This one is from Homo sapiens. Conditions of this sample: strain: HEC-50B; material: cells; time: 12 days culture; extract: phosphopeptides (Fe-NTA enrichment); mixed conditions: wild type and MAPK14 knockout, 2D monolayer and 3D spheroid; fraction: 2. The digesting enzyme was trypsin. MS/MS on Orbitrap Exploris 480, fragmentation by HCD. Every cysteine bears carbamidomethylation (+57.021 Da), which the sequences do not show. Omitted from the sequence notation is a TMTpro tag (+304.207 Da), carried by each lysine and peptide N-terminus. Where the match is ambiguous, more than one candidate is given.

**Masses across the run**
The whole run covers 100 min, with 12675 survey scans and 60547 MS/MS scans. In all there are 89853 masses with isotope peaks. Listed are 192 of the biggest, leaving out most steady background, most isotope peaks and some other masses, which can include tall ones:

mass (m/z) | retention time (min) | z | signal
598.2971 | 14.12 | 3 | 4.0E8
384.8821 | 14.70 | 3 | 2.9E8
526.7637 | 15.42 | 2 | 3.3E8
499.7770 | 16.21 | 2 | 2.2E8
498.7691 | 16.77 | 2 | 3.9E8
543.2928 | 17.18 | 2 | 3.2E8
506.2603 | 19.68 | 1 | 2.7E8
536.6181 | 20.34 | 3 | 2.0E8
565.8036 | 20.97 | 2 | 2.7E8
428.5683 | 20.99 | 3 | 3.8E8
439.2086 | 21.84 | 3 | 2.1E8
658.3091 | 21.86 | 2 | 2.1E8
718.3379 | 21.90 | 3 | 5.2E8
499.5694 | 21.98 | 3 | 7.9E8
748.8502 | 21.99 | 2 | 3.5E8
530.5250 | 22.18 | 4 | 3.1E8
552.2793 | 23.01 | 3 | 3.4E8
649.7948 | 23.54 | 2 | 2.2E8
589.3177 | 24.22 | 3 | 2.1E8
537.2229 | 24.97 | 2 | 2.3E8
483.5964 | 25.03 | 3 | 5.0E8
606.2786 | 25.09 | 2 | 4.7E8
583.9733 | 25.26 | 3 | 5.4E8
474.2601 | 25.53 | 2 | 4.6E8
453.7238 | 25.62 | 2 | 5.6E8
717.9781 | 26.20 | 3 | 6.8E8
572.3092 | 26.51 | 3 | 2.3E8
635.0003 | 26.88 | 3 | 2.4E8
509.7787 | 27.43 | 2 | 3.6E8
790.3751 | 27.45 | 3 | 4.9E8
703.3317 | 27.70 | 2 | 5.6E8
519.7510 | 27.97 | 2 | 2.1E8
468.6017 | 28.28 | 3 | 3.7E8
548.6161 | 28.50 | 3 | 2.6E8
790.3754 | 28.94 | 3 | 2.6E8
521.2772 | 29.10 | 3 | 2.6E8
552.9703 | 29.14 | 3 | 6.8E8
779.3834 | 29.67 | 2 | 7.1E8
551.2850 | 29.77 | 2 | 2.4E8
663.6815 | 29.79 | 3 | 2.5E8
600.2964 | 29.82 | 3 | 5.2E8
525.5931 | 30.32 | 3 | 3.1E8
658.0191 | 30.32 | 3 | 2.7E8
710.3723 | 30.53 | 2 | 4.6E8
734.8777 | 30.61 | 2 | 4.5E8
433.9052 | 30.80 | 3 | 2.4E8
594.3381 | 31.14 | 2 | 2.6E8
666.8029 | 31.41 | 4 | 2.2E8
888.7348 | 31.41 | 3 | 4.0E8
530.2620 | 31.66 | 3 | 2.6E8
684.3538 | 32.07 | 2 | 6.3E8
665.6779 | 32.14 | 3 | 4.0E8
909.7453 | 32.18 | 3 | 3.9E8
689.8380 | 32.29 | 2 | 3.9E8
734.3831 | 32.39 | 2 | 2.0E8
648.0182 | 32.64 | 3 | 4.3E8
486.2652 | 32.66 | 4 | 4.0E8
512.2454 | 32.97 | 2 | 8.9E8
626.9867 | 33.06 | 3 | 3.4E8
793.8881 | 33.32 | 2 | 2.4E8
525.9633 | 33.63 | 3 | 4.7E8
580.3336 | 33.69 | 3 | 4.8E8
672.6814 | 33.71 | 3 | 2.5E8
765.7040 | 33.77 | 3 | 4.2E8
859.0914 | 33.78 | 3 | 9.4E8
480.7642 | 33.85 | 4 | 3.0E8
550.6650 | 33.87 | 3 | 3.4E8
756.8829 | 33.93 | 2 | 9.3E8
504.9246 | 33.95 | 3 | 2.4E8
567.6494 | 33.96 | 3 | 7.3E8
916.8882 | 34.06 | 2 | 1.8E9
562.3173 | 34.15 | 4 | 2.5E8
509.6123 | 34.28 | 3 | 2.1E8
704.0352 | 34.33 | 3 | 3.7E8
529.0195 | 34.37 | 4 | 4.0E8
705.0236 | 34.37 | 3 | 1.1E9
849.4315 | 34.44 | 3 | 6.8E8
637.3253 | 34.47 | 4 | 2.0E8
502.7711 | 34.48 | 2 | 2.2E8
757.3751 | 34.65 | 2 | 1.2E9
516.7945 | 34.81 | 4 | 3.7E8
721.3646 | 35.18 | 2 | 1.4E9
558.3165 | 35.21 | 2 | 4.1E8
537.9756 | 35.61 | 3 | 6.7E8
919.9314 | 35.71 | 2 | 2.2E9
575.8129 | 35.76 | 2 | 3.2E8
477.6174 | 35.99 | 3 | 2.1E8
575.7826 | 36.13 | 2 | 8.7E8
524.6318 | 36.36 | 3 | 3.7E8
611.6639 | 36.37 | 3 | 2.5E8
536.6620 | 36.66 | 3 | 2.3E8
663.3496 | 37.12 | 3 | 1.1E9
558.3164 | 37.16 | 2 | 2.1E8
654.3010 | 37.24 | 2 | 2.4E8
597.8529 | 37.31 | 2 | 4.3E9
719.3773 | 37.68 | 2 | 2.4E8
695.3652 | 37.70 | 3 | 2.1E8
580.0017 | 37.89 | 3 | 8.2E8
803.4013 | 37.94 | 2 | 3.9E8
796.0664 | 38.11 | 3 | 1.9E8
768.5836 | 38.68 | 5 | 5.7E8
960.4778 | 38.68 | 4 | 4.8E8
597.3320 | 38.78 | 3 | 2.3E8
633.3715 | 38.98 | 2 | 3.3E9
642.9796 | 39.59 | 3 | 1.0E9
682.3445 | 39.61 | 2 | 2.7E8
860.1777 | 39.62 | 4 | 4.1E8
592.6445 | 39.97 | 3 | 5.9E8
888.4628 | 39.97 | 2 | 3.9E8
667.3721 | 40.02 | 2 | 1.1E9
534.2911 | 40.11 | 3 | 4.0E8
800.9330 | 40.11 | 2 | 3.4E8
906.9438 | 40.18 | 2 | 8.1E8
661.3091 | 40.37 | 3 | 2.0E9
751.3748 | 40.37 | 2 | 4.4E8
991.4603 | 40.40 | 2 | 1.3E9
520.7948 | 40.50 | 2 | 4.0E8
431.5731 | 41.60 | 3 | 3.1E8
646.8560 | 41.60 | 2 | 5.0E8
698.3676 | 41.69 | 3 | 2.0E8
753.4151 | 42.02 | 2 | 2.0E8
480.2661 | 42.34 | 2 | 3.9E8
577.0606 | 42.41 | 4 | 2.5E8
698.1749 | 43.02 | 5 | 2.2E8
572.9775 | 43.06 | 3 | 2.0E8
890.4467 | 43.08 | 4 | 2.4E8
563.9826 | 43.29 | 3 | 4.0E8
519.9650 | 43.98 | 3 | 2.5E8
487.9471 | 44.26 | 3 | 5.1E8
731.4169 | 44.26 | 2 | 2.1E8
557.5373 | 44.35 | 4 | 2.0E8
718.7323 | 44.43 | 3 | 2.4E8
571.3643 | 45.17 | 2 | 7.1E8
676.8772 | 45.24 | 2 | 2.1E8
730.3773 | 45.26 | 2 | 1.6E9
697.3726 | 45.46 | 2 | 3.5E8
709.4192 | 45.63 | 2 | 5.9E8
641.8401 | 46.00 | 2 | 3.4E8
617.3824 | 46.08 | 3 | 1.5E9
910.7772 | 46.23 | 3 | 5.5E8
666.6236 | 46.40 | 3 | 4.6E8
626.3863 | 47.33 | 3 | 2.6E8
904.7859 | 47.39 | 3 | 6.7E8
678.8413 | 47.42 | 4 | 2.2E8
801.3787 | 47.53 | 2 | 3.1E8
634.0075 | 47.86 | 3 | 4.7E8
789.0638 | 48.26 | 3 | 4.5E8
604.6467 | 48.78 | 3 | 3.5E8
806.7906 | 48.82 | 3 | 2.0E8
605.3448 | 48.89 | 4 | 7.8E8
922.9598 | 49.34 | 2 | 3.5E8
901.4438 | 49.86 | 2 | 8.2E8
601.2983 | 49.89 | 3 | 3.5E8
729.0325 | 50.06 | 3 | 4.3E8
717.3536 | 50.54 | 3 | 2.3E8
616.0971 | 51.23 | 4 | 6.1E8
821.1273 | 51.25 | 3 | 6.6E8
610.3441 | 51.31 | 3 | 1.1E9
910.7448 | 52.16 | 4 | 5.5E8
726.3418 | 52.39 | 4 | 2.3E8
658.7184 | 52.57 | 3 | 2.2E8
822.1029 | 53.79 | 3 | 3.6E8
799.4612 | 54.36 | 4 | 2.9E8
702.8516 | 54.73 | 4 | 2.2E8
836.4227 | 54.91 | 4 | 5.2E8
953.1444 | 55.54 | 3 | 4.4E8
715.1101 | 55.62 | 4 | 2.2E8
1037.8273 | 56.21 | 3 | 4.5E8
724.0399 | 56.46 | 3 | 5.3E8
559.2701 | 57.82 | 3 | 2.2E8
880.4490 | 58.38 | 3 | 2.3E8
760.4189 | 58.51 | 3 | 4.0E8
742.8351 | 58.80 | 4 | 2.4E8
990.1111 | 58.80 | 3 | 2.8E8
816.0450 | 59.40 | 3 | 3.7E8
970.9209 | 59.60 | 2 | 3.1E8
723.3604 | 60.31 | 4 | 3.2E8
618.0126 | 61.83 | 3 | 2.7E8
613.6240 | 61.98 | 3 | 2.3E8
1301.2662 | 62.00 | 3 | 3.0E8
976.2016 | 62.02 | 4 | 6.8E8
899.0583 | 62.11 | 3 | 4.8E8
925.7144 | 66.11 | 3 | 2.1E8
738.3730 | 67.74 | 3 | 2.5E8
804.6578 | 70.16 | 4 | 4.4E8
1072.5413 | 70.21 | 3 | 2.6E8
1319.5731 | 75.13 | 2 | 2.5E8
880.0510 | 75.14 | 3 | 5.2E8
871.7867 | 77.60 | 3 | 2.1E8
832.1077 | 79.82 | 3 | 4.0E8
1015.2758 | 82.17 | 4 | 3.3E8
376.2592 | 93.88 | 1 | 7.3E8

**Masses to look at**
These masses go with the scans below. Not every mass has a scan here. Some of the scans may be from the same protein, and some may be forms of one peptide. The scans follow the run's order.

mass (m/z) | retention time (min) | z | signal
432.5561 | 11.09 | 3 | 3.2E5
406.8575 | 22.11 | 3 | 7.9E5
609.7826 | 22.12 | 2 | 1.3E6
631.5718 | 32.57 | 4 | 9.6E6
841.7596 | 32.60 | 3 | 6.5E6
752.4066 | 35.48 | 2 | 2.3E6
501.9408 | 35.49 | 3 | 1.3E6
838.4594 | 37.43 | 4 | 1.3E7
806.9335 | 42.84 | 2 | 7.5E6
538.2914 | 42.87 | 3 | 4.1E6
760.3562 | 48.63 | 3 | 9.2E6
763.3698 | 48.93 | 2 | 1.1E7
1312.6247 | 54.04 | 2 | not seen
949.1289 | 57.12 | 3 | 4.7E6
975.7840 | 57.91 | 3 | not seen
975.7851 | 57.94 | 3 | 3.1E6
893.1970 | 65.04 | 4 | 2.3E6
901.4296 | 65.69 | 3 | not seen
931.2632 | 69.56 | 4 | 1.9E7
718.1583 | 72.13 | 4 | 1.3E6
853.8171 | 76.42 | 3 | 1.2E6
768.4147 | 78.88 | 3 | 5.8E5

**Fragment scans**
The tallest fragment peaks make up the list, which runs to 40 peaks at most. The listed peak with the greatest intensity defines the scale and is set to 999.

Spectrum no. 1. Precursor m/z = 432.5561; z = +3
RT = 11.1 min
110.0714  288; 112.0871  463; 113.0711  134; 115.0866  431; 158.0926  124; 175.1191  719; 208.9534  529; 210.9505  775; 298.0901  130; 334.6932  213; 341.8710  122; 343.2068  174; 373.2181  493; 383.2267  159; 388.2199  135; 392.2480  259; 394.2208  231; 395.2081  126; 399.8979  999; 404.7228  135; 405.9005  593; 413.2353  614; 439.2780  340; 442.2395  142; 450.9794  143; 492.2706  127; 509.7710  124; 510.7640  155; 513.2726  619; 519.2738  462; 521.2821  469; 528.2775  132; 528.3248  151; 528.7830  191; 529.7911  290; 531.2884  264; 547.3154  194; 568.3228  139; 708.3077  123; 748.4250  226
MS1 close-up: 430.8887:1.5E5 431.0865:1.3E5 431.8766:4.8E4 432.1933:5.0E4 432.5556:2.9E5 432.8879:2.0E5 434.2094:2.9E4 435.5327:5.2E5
Fragment ions: no assignments
Possible sequences: unknown

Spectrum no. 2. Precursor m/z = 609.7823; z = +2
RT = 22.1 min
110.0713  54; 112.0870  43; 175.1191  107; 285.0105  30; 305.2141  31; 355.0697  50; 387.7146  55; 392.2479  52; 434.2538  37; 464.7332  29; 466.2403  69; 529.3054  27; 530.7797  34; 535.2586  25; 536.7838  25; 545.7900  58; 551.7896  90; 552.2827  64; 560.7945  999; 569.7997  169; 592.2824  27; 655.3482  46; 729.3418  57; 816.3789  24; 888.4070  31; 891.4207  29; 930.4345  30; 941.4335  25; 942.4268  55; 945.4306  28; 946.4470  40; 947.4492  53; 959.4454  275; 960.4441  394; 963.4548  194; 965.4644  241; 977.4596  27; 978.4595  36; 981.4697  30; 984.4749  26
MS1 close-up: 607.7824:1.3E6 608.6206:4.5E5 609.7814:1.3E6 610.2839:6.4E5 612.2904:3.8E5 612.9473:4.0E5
Fragment ions: y1 +R at 175.1191; y4 +FGS at 466.2403; b1 +S at 392.2479; b2 +H at 529.3054; y5-H3PO4 at 535.2586; y6-H3PO4 at 592.2824; y7-H3PO4 at 729.3418; b4-H3PO4 at 655.3482; precursor-H3PO4^2+ at 560.7945; H immonium at 110.0713; R-NH3 immonium at 112.0870; whole tag at 305.2141
Possible sequences: {"SHGS[+79.9663]FGSR": 0.85}
Source protein: Pleckstrin homology domain-containing family G member 1 (PLEKHG1, Q9ULL1)

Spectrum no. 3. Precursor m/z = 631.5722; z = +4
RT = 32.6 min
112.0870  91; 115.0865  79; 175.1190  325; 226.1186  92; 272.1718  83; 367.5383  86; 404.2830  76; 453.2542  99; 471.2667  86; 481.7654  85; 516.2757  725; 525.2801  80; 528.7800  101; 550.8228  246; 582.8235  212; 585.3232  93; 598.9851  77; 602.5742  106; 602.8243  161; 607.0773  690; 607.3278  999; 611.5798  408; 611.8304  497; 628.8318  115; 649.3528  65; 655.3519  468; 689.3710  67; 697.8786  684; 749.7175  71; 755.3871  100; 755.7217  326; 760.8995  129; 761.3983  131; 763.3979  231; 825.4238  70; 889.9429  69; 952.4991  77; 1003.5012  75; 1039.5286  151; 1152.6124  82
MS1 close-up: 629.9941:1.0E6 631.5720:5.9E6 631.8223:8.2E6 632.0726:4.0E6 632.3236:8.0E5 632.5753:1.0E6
Fragment ions: y1 +R at 175.1190; y4 +PAQ at 471.2667; y6 +PS at 655.3519; y10^2+ at 528.7800; y11^2+ +L at 585.3232; y12^2+ +Q at 649.3528; y13^2+ +P at 697.8786; b1 +V at 404.2830; b5^2+ at 453.2542; b6^2+ +G at 481.7654; y9-NH3 at 952.4991; y10-NH3 at 1039.5286; y11-NH3 at 1152.6124; y13-NH3^2+ at 689.3710; y15-H3PO4^2+ at 760.8995; y16-H3PO4^2+ at 825.4238; y17-H3PO4^2+ at 889.9429; b7-H3PO4^2+ at 516.2757; b9-H3PO4^2+ at 628.8318; precursor-H3PO4^4+ at 607.0773; PQ internal at 226.1186; R-NH3 immonium at 112.0870; precursor-H3PO4^4+ isotope at 607.3278; y15-H3PO4^2+ isotope at 761.3983
Possible sequences: {"VSREEGS[+79.9663]PQLSSARPSPAQR": 0.99}
Source protein: Pleckstrin homology domain-containing family G member 1 (PLEKHG1, Q9ULL1)

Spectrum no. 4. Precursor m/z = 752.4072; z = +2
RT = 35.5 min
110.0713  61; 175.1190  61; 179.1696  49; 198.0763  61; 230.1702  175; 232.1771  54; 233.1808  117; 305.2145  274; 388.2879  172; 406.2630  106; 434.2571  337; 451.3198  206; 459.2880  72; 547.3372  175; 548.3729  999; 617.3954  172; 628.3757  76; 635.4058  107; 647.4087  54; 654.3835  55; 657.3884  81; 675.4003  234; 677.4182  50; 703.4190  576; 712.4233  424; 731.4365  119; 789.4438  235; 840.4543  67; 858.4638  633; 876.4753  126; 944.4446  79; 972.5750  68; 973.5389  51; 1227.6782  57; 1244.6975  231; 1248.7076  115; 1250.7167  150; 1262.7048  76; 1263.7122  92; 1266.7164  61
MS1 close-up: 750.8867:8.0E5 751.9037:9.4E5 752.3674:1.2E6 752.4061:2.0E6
Fragment ions: y1 +K at 451.3198; y2 +P at 548.3729; b1 +E at 434.2571; b2 +L at 547.3372; b3 +Q at 675.4003; b4 +N at 789.4438; y3-H3PO4 at 617.3954; y4-H3PO4 at 731.4365; y6-H3PO4 at 972.5750; b3-H2O at 657.3884; b5-H3PO4 at 858.4638; a1 at 406.2630; a3 at 647.4087; precursor-H3PO4^2+ at 703.4190; whole tag at 305.2145
Possible sequences: {"ELQNS[+79.9663]PK": 0.99}
Source protein: Pleckstrin homology domain-containing family G member 1 (PLEKHG1, Q9ULL1)

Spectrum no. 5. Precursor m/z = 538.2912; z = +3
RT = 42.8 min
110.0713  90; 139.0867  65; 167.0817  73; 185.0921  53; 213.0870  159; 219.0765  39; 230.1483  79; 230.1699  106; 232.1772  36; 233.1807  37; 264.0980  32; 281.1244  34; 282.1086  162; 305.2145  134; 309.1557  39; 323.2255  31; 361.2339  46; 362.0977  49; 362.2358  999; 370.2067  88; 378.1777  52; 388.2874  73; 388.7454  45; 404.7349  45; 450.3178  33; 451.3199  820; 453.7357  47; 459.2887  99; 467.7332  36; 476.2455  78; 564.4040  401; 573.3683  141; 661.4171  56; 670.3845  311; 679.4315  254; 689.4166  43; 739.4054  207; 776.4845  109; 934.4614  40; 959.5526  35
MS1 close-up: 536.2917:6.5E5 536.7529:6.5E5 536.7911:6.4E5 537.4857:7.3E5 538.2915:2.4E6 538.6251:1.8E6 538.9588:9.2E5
Fragment ions: y1 +K at 451.3199; y2 +L at 564.4040; y3 +D at 679.4315; y4 +P at 776.4845; y4^2+ at 388.7454; b1 +G at 362.2358; b2 +P at 459.2887; b4 +PN at 670.3845; y3-H2O at 661.4171; y6-H3PO4 at 959.5526; b5-H3PO4 at 739.4054; PD-CO internal at 185.0921; PD internal at 213.0870; PPN internal at 309.1557; whole tag at 305.2145
Possible sequences: {"GPPNS[+79.9663]PDLK": 0.99}
Source protein: Rho guanine nucleotide exchange factor 18 (ARHGEF18, Q6ZSZ5)

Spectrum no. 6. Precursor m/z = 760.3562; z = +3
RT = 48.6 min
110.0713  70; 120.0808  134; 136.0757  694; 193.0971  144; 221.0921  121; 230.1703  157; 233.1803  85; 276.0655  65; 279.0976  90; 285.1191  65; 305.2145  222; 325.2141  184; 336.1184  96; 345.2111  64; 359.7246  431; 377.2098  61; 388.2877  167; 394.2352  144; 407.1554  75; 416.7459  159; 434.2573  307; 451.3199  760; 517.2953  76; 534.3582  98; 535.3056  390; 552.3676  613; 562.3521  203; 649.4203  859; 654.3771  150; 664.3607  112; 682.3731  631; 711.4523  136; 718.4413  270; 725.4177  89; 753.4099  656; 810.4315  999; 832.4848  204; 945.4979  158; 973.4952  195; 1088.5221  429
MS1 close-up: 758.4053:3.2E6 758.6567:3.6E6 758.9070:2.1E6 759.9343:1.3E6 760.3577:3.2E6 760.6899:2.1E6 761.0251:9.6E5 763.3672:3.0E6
Fragment ions: y1 +K at 451.3199; y2 +T at 552.3676; y3 +P at 649.4203; y3^2+ at 325.2141; b1 +E at 434.2573; b2 +T at 535.3056; b3 +F at 682.3731; b4 +A at 753.4099; b5 +G at 810.4315; b6 +Y at 973.4952; b7 +D at 1088.5221; y2-H2O at 534.3582; y4-H3PO4 at 718.4413; y4-H3PO4^2+ at 359.7246; y5-H3PO4 at 832.4848; y5-H3PO4^2+ at 416.7459; b2-H2O at 517.2953; b3-H2O at 664.3607; a3 at 654.3771; a4 at 725.4177; a6 at 945.4979; GY-CO internal at 193.0971; GY internal at 221.0921; DC internal at 276.0655; YD internal at 279.0976; GYD internal at 336.1184; AGYD internal at 407.1554; F immonium at 120.0808; Y immonium at 136.0757; whole tag at 305.2145
Possible sequences: {"ETFAGYDCTNS[+79.9663]PTK": 0.99}
Source protein: Rho guanine nucleotide exchange factor 18 (ARHGEF18, Q6ZSZ5)

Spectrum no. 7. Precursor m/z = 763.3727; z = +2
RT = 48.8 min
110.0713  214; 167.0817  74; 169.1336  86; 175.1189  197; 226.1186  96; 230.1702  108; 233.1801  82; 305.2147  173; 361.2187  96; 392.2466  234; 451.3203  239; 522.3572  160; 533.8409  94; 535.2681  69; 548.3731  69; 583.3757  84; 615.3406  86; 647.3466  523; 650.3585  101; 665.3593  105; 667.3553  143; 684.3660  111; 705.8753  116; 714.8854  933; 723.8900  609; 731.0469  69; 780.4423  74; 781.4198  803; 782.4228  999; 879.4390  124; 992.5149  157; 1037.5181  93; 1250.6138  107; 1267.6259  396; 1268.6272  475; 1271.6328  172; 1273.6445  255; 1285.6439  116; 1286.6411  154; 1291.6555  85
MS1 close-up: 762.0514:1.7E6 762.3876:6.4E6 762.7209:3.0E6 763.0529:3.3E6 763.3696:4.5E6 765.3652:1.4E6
Fragment ions: y1 +R at 175.1189; y3 +VS at 361.2187; y6 +PPE at 684.3660; y7 +P at 781.4198; b1 +S at 392.2466; b3-H3PO4 at 647.3466; whole tag at 305.2147
Possible sequences: {"SWS[+79.9663]PPPEVSR": 0.99}
Source protein: Acetyl-coenzyme A synthetase, cytoplasmic (ACSS2, Q9NR19)

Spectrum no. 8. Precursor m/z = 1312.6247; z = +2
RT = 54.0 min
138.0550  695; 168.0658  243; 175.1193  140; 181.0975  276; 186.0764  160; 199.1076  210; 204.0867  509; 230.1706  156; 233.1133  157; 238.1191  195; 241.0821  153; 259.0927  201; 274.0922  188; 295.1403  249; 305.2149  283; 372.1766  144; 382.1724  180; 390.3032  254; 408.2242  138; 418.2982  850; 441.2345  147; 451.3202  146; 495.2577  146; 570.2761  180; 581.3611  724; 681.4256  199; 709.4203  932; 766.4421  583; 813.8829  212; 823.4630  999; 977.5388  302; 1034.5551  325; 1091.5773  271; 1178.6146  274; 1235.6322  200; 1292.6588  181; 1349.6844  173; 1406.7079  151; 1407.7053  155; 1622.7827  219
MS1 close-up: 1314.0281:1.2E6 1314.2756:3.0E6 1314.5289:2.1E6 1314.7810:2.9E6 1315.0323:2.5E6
Fragment ions: y2 +VD at 233.1133; b1 +L at 418.2982; b2 +Y at 581.3611; b3 +Q at 709.4203; b4 +G at 766.4421; b5 +G at 823.4630; b7 +PG at 977.5388; b8 +G at 1034.5551; b9 +G at 1091.5773; b10 +S at 1178.6146; b11 +G at 1235.6322; b12 +G at 1292.6588; b13 +G at 1349.6844; b14 +G at 1406.7079; a1 at 390.3032; a3 at 681.4256; PT-H2O internal at 181.0975; PT internal at 199.1076; EE-H2O internal at 241.0821; EE internal at 259.0927; IEE internal at 372.1766; PTIE internal at 441.2345; PTIEE internal at 570.2761; whole tag at 305.2149; b14 isotope at 1407.7053
Possible sequences: {"LYQGGPGGGSGGGGSGASGGPTIEEVD": 0.99}
Source protein: Heat shock-related 70 kDa protein 2 (HSPA2, P54652)

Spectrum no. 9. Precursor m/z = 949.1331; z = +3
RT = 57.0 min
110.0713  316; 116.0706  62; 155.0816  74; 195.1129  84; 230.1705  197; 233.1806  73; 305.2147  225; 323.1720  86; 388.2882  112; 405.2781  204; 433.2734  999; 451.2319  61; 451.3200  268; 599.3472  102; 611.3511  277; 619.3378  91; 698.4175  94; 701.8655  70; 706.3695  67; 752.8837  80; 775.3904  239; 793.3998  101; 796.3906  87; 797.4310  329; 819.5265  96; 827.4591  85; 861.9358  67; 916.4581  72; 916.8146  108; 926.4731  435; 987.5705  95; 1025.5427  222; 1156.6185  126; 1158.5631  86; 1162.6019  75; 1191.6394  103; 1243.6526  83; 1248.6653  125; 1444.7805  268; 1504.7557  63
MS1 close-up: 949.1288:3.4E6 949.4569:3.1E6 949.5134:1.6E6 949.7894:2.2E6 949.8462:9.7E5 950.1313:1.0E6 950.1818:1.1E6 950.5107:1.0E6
Fragment ions: y1 +K at 451.3200; y2 +C at 611.3511; y3 +W at 797.4310; y4 +E at 926.4731; y5 +V at 1025.5427; y6 +H at 1162.6019; y10 at 1504.7557; y10^2+ at 752.8837; b1 +Q at 433.2734; b4 +PS[+79.9663]V at 796.3906; b3-H3PO4 at 599.3472; b4-H3PO4 at 698.4175; b5-H3PO4 at 827.4591; b8-H3PO4 at 1156.6185; b9-H3PO4 at 1243.6526; b14-H3PO4^2+ at 861.9358; a1 at 405.2781; H immonium at 110.0713; whole tag at 305.2147
Possible sequences: {"QPS[+79.9663]VETLDSPTGSHVEWCK": 0.98}
Source protein: Phosphatidylinositol-3-phosphate phosphatase MTMR1 (MTMR1, Q13613)

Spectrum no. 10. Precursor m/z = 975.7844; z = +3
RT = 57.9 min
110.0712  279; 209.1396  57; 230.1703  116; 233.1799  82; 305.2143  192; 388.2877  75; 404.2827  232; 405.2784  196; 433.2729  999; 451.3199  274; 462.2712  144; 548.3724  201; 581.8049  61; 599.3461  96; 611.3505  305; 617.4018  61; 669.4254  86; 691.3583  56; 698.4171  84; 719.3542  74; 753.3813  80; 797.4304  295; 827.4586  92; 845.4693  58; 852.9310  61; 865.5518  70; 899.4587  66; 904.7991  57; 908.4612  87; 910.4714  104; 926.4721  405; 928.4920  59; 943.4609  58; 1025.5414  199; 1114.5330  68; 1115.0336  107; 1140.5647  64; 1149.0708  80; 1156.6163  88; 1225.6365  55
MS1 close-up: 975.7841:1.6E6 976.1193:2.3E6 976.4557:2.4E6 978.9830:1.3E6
Fragment ions: y1 +K at 451.3199; y2 +C at 611.3505; y3 +W at 797.4304; y4 +E at 926.4721; y5 +V at 1025.5414; y6^2+ +H at 581.8049; b1 +Q at 433.2729; y4-H2O at 908.4612; b3-H3PO4 at 599.3461; b4-H3PO4 at 698.4171; b5-H3PO4 at 827.4586; b8-H3PO4 at 1156.6163; a1 at 405.2784; H immonium at 110.0712; whole tag at 305.2143
Possible sequences: {"QPS[+79.9663]VETLDS[+79.9663]PTGSHVEWCK": 0.40, "QPSVET[+79.9663]LDS[+79.9663]PTGSHVEWCK": 0.30, "QPS[+79.9663]VETLDSPTGS[+79.9663]HVEWCK": 0.10, "QPSVET[+79.9663]LDSPTGS[+79.9663]HVEWCK": 0.05}
Source protein: Phosphatidylinositol-3-phosphate phosphatase MTMR1 (MTMR1, Q13613)

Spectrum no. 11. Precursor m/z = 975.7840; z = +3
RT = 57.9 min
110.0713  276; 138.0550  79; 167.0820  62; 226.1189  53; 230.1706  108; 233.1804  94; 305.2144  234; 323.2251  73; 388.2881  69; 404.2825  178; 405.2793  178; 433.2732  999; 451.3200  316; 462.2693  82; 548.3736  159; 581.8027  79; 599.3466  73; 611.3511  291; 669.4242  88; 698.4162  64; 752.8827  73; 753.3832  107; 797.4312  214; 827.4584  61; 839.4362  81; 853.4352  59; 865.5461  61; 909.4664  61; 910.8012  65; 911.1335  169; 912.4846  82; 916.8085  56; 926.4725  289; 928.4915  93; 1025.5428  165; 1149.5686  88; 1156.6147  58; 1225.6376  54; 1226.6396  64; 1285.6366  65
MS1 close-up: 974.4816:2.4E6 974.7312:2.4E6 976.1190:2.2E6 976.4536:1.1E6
Against scan 9, the neutral mass is about 79.95 Da heavier. Recurring here: scan 9's b1, y1, y2, y3, y4, y5 and y10^2+.
Fragment ions: y1 +K at 451.3200; y2 +C at 611.3511; y3 +W at 797.4312; y4 +E at 926.4725; y5 +V at 1025.5428; y6^2+ +H at 581.8027; y10^2+ at 752.8827; b1 +Q at 433.2732; b3-H3PO4 at 599.3466; b4-H3PO4 at 698.4162; b5-H3PO4 at 827.4584; b8-H3PO4 at 1156.6147; a1 at 405.2793; H immonium at 110.0713; whole tag at 305.2144; y10^2+ isotope at 753.3832
Possible sequences: {"QPS[+79.9663]VETLDS[+79.9663]PTGSHVEWCK": 0.95}
Source protein: Phosphatidylinositol-3-phosphate phosphatase MTMR1 (MTMR1, Q13613)

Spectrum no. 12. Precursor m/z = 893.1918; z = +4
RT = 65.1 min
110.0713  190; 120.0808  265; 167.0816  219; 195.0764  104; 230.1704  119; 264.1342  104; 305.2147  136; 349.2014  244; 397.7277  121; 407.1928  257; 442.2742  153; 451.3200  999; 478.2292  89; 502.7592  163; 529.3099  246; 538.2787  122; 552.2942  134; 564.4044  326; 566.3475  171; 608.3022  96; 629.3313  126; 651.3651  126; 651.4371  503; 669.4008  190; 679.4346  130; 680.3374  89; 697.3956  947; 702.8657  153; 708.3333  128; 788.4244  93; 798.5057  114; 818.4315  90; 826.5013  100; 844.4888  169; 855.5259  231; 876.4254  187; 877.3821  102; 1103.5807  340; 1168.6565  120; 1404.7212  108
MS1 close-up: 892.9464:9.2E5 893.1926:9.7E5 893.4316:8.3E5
Fragment ions: y1 +K at 451.3200; y2 +L at 564.4044; y3 +S at 651.4371; y4 +F at 798.5057; y5 +G at 855.5259; y8 +PSE at 1168.6565; y13^2+ at 818.4315; b1 +H at 442.2742; b2 +S at 529.3099; b4 +PA at 697.3956; b4^2+ at 349.2014; b5^2+ +P at 397.7277; b8 +PPD at 1103.5807; b8^2+ at 552.2942; b10^2+ +PG at 629.3313; b11 +F at 1404.7212; b11^2+ at 702.8657; a4 at 669.4008; PPPD internal at 407.1928; PPPAD internal at 478.2292; H immonium at 110.0713; F immonium at 120.0808; whole tag at 305.2147
Possible sequences: {"HSPAPPPDPGFPAPS[+79.9663]PPPADSPSEGFSLK via the M+1 peak": 0.85, "HSPAPPPDPGFPAPSPPPADS[+79.9663]PSEGFSLK via the M+1 peak": 0.05}
Source protein: Rho guanine nucleotide exchange factor 18 (ARHGEF18, Q6ZSZ5)

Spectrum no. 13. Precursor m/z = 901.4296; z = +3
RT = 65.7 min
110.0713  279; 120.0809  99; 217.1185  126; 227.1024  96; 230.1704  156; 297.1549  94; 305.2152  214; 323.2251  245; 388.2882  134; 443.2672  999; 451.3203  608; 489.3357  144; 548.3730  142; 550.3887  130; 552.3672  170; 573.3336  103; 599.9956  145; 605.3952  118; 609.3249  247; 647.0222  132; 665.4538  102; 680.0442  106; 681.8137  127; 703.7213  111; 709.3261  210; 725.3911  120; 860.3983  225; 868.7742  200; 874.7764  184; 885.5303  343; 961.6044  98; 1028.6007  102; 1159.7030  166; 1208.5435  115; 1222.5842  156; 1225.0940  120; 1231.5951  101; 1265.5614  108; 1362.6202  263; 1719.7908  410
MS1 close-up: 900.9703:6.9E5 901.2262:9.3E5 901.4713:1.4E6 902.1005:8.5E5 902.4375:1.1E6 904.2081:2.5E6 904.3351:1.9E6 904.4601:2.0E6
Fragment ions: y13 at 1208.5435; y14 +G at 1265.5614; y15 +P at 1362.6202; y15^2+ at 681.8137; y18 +PPY at 1719.7908; y18^2+ at 860.3983; b5-H3PO4 at 885.5303; b5-H3PO4^2+ at 443.2672; precursor-H3PO4^3+ at 868.7742; F immonium at 120.0809; whole tag at 305.2152
Possible sequences: {"FRPPT[+79.9663]PPYPGPGGGGWGSGSSFR": 0.60}
Source protein: M-phase-specific PLK1-interacting protein (MPLKIP, Q8TAP9), if the peptide is right

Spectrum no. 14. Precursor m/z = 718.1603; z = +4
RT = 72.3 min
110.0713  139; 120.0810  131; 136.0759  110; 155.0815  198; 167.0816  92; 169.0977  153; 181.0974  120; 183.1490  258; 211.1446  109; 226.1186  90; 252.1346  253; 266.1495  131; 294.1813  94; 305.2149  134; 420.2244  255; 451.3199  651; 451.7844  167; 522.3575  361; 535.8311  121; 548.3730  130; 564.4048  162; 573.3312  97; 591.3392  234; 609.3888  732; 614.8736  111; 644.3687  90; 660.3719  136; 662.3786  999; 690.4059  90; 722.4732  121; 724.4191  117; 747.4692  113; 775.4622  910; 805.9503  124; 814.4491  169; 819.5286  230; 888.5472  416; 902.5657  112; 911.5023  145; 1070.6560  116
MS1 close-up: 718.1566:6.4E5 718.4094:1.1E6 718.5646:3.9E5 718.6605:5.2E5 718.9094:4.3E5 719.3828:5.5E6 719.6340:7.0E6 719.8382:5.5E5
Fragment ions: y1 +K at 451.3199; y2 +A at 522.3575; y3 +S at 609.3888; y4 +L at 722.4732; y5 +P at 819.5286; b4 at 591.3392; b5 +A at 662.3786; b6 +L at 775.4622; b7 +L at 888.5472; y6-H3PO4 at 902.5657; y6-H3PO4^2+ at 451.7844; y8-H3PO4 at 1070.6560; y8-H3PO4^2+ at 535.8311; b4-H2O at 573.3312; b5-H2O at 644.3687; a6 at 747.4692; PG internal at 155.0815; PA internal at 169.0977; LP-CO internal at 183.1490; LP internal at 211.1446; PGP internal at 252.1346; PPA internal at 266.1495; PGPPA internal at 420.2244; whole tag at 305.2149
Possible sequences: {"AGGTALLPGPPAPSPLPAT[+79.9663]PLSAK": 0.90}
Source protein: Rho guanine nucleotide exchange factor 18 (ARHGEF18, Q6ZSZ5)

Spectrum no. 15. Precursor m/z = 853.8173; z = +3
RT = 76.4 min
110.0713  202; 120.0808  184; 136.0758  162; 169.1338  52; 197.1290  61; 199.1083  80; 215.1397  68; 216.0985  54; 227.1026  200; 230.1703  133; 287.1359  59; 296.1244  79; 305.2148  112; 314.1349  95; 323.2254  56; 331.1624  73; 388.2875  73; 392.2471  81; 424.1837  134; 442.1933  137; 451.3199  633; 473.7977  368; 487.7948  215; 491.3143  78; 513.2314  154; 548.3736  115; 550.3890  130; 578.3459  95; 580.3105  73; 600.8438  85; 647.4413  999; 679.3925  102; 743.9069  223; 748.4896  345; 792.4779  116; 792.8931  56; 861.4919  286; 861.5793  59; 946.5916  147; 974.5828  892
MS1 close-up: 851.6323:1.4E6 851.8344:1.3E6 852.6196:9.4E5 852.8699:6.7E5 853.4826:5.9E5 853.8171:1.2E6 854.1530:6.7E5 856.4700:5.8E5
Fragment ions: y1 +K at 451.3199; y2 +V at 550.3890; y3 +P at 647.4413; y4 +T at 748.4896; y5 +L at 861.5793; b1 +S at 392.2471; b2 +V at 491.3143; b3 +S at 578.3459; b4 +T at 679.3925; b5 +L at 792.4779; b6-H3PO4 at 861.4919; b7-H3PO4 at 974.5828; PV-CO internal at 169.1338; PV internal at 197.1290; TP internal at 199.1083; TL internal at 215.1397; SQ internal at 216.0985; PE internal at 227.1026; SQA internal at 287.1359; PES-H2O internal at 296.1244; PES internal at 314.1349; PESQ internal at 442.1933; PESQA internal at 513.2314; whole tag at 305.2148
Possible sequences: {"SVSTLS[+79.9663]LPESQALLTPVK via the M+1 peak": 0.99}
Source protein: Pleckstrin homology domain-containing family G member 1 (PLEKHG1, Q9ULL1)

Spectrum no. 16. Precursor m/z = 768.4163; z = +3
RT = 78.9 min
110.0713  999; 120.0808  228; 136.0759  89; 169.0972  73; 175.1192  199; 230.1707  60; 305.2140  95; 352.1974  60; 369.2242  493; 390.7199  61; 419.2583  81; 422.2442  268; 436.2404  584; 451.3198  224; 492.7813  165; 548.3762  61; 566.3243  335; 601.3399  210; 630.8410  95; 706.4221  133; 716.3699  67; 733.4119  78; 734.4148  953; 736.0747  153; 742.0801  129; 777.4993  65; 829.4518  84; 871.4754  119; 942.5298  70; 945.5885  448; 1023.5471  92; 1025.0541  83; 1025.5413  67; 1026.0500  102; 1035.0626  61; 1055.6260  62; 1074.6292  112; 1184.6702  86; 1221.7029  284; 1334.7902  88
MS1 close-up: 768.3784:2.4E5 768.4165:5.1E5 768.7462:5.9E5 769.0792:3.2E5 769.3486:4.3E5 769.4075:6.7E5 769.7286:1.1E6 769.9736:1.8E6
Fragment ions: y1 +R at 175.1192; y3 +PP at 369.2242; b1 +N at 419.2583; b2 +F at 566.3243; b4 +PA at 734.4148; b5 +H at 871.4754; b5^2+ at 436.2404; b6^2+ +I at 492.7813; b8^2+ +FE at 630.8410; y3-NH3 at 352.1974; y7-H3PO4 at 777.4993; y9-H3PO4 at 945.5885; y9-H2O at 1025.5413; y10-H3PO4 at 1074.6292; y11-H3PO4 at 1221.7029; y12-H3PO4 at 1334.7902; a4 at 706.4221; PA internal at 169.0972; H immonium at 110.0713; F immonium at 120.0808; whole tag at 305.2140
Possible sequences: {"NFPAHIFEPAVLLT[+79.9663]PPR": 0.99}
Source protein: Spindle and centriole-associated protein 1 (SPICE1, Q8N0Z3)

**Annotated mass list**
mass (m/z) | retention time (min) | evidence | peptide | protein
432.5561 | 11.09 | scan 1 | unknown | -
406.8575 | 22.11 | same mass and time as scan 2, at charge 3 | SHGS[+79.9663]FGSR | PLEKHG1
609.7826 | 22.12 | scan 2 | SHGS[+79.9663]FGSR | PLEKHG1
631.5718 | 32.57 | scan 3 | VSREEGS[+79.9663]PQLSSARPSPAQR | PLEKHG1
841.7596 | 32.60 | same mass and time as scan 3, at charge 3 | VSREEGS[+79.9663]PQLSSARPSPAQR | PLEKHG1
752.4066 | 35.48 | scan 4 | ELQNS[+79.9663]PK | PLEKHG1
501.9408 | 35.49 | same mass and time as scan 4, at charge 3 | ELQNS[+79.9663]PK | PLEKHG1
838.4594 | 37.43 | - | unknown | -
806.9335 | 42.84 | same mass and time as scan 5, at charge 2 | GPPNS[+79.9663]PDLK | ARHGEF18
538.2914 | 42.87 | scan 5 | GPPNS[+79.9663]PDLK | ARHGEF18
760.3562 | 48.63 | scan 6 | ETFAGYDCTNS[+79.9663]PTK | ARHGEF18
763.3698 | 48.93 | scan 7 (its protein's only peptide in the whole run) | SWS[+79.9663]PPPEVSR | ACSS2 (rests on one peptide)
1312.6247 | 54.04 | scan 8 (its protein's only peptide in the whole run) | LYQGGPGGGSGGGGSGASGGPTIEEVD | HSPA2 (rests on one peptide)
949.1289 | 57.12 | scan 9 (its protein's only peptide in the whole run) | QPS[+79.9663]VETLDSPTGSHVEWCK | MTMR1 (rests on one peptide)
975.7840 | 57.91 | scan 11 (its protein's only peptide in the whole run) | QPS[+79.9663]VETLDS[+79.9663]PTGSHVEWCK | MTMR1 (rests on one peptide)
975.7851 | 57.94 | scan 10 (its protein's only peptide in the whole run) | QPS[+79.9663]VETLDS[+79.9663]PTGSHVEWCK (site uncertain) | MTMR1 (rests on one peptide)
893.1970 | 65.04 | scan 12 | HSPAPPPDPGFPAPS[+79.9663]PPPADSPSEGFSLK via the M+1 peak (site uncertain) | ARHGEF18
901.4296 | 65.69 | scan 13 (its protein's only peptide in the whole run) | FRPPT[+79.9663]PPYPGPGGGGWGSGSSFR (uncertain) | MPLKIP, if the peptide is right (rests on one peptide)
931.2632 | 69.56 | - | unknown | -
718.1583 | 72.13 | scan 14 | AGGTALLPGPPAPSPLPAT[+79.9663]PLSAK | ARHGEF18
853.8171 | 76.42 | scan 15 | SVSTLS[+79.9663]LPESQALLTPVK via the M+1 peak | PLEKHG1
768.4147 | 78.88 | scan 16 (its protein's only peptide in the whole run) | NFPAHIFEPAVLLT[+79.9663]PPR | SPICE1 (rests on one peptide)

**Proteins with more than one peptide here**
- Scans 2, 3, 4 and 15: 4 peptides of Pleckstrin homology domain-containing family G member 1 (PLEKHG1, Q9ULL1). These scans cover residues 24-31, 491-510, 630-636 and 887-904 of its 1385 residues.
- Scans 5, 6, 12 and 14: 4 peptides of Rho guanine nucleotide exchange factor 18 (ARHGEF18, Q6ZSZ5). These scans cover residues 911-924, 944-952 and 1298-1350 of its 1361 residues.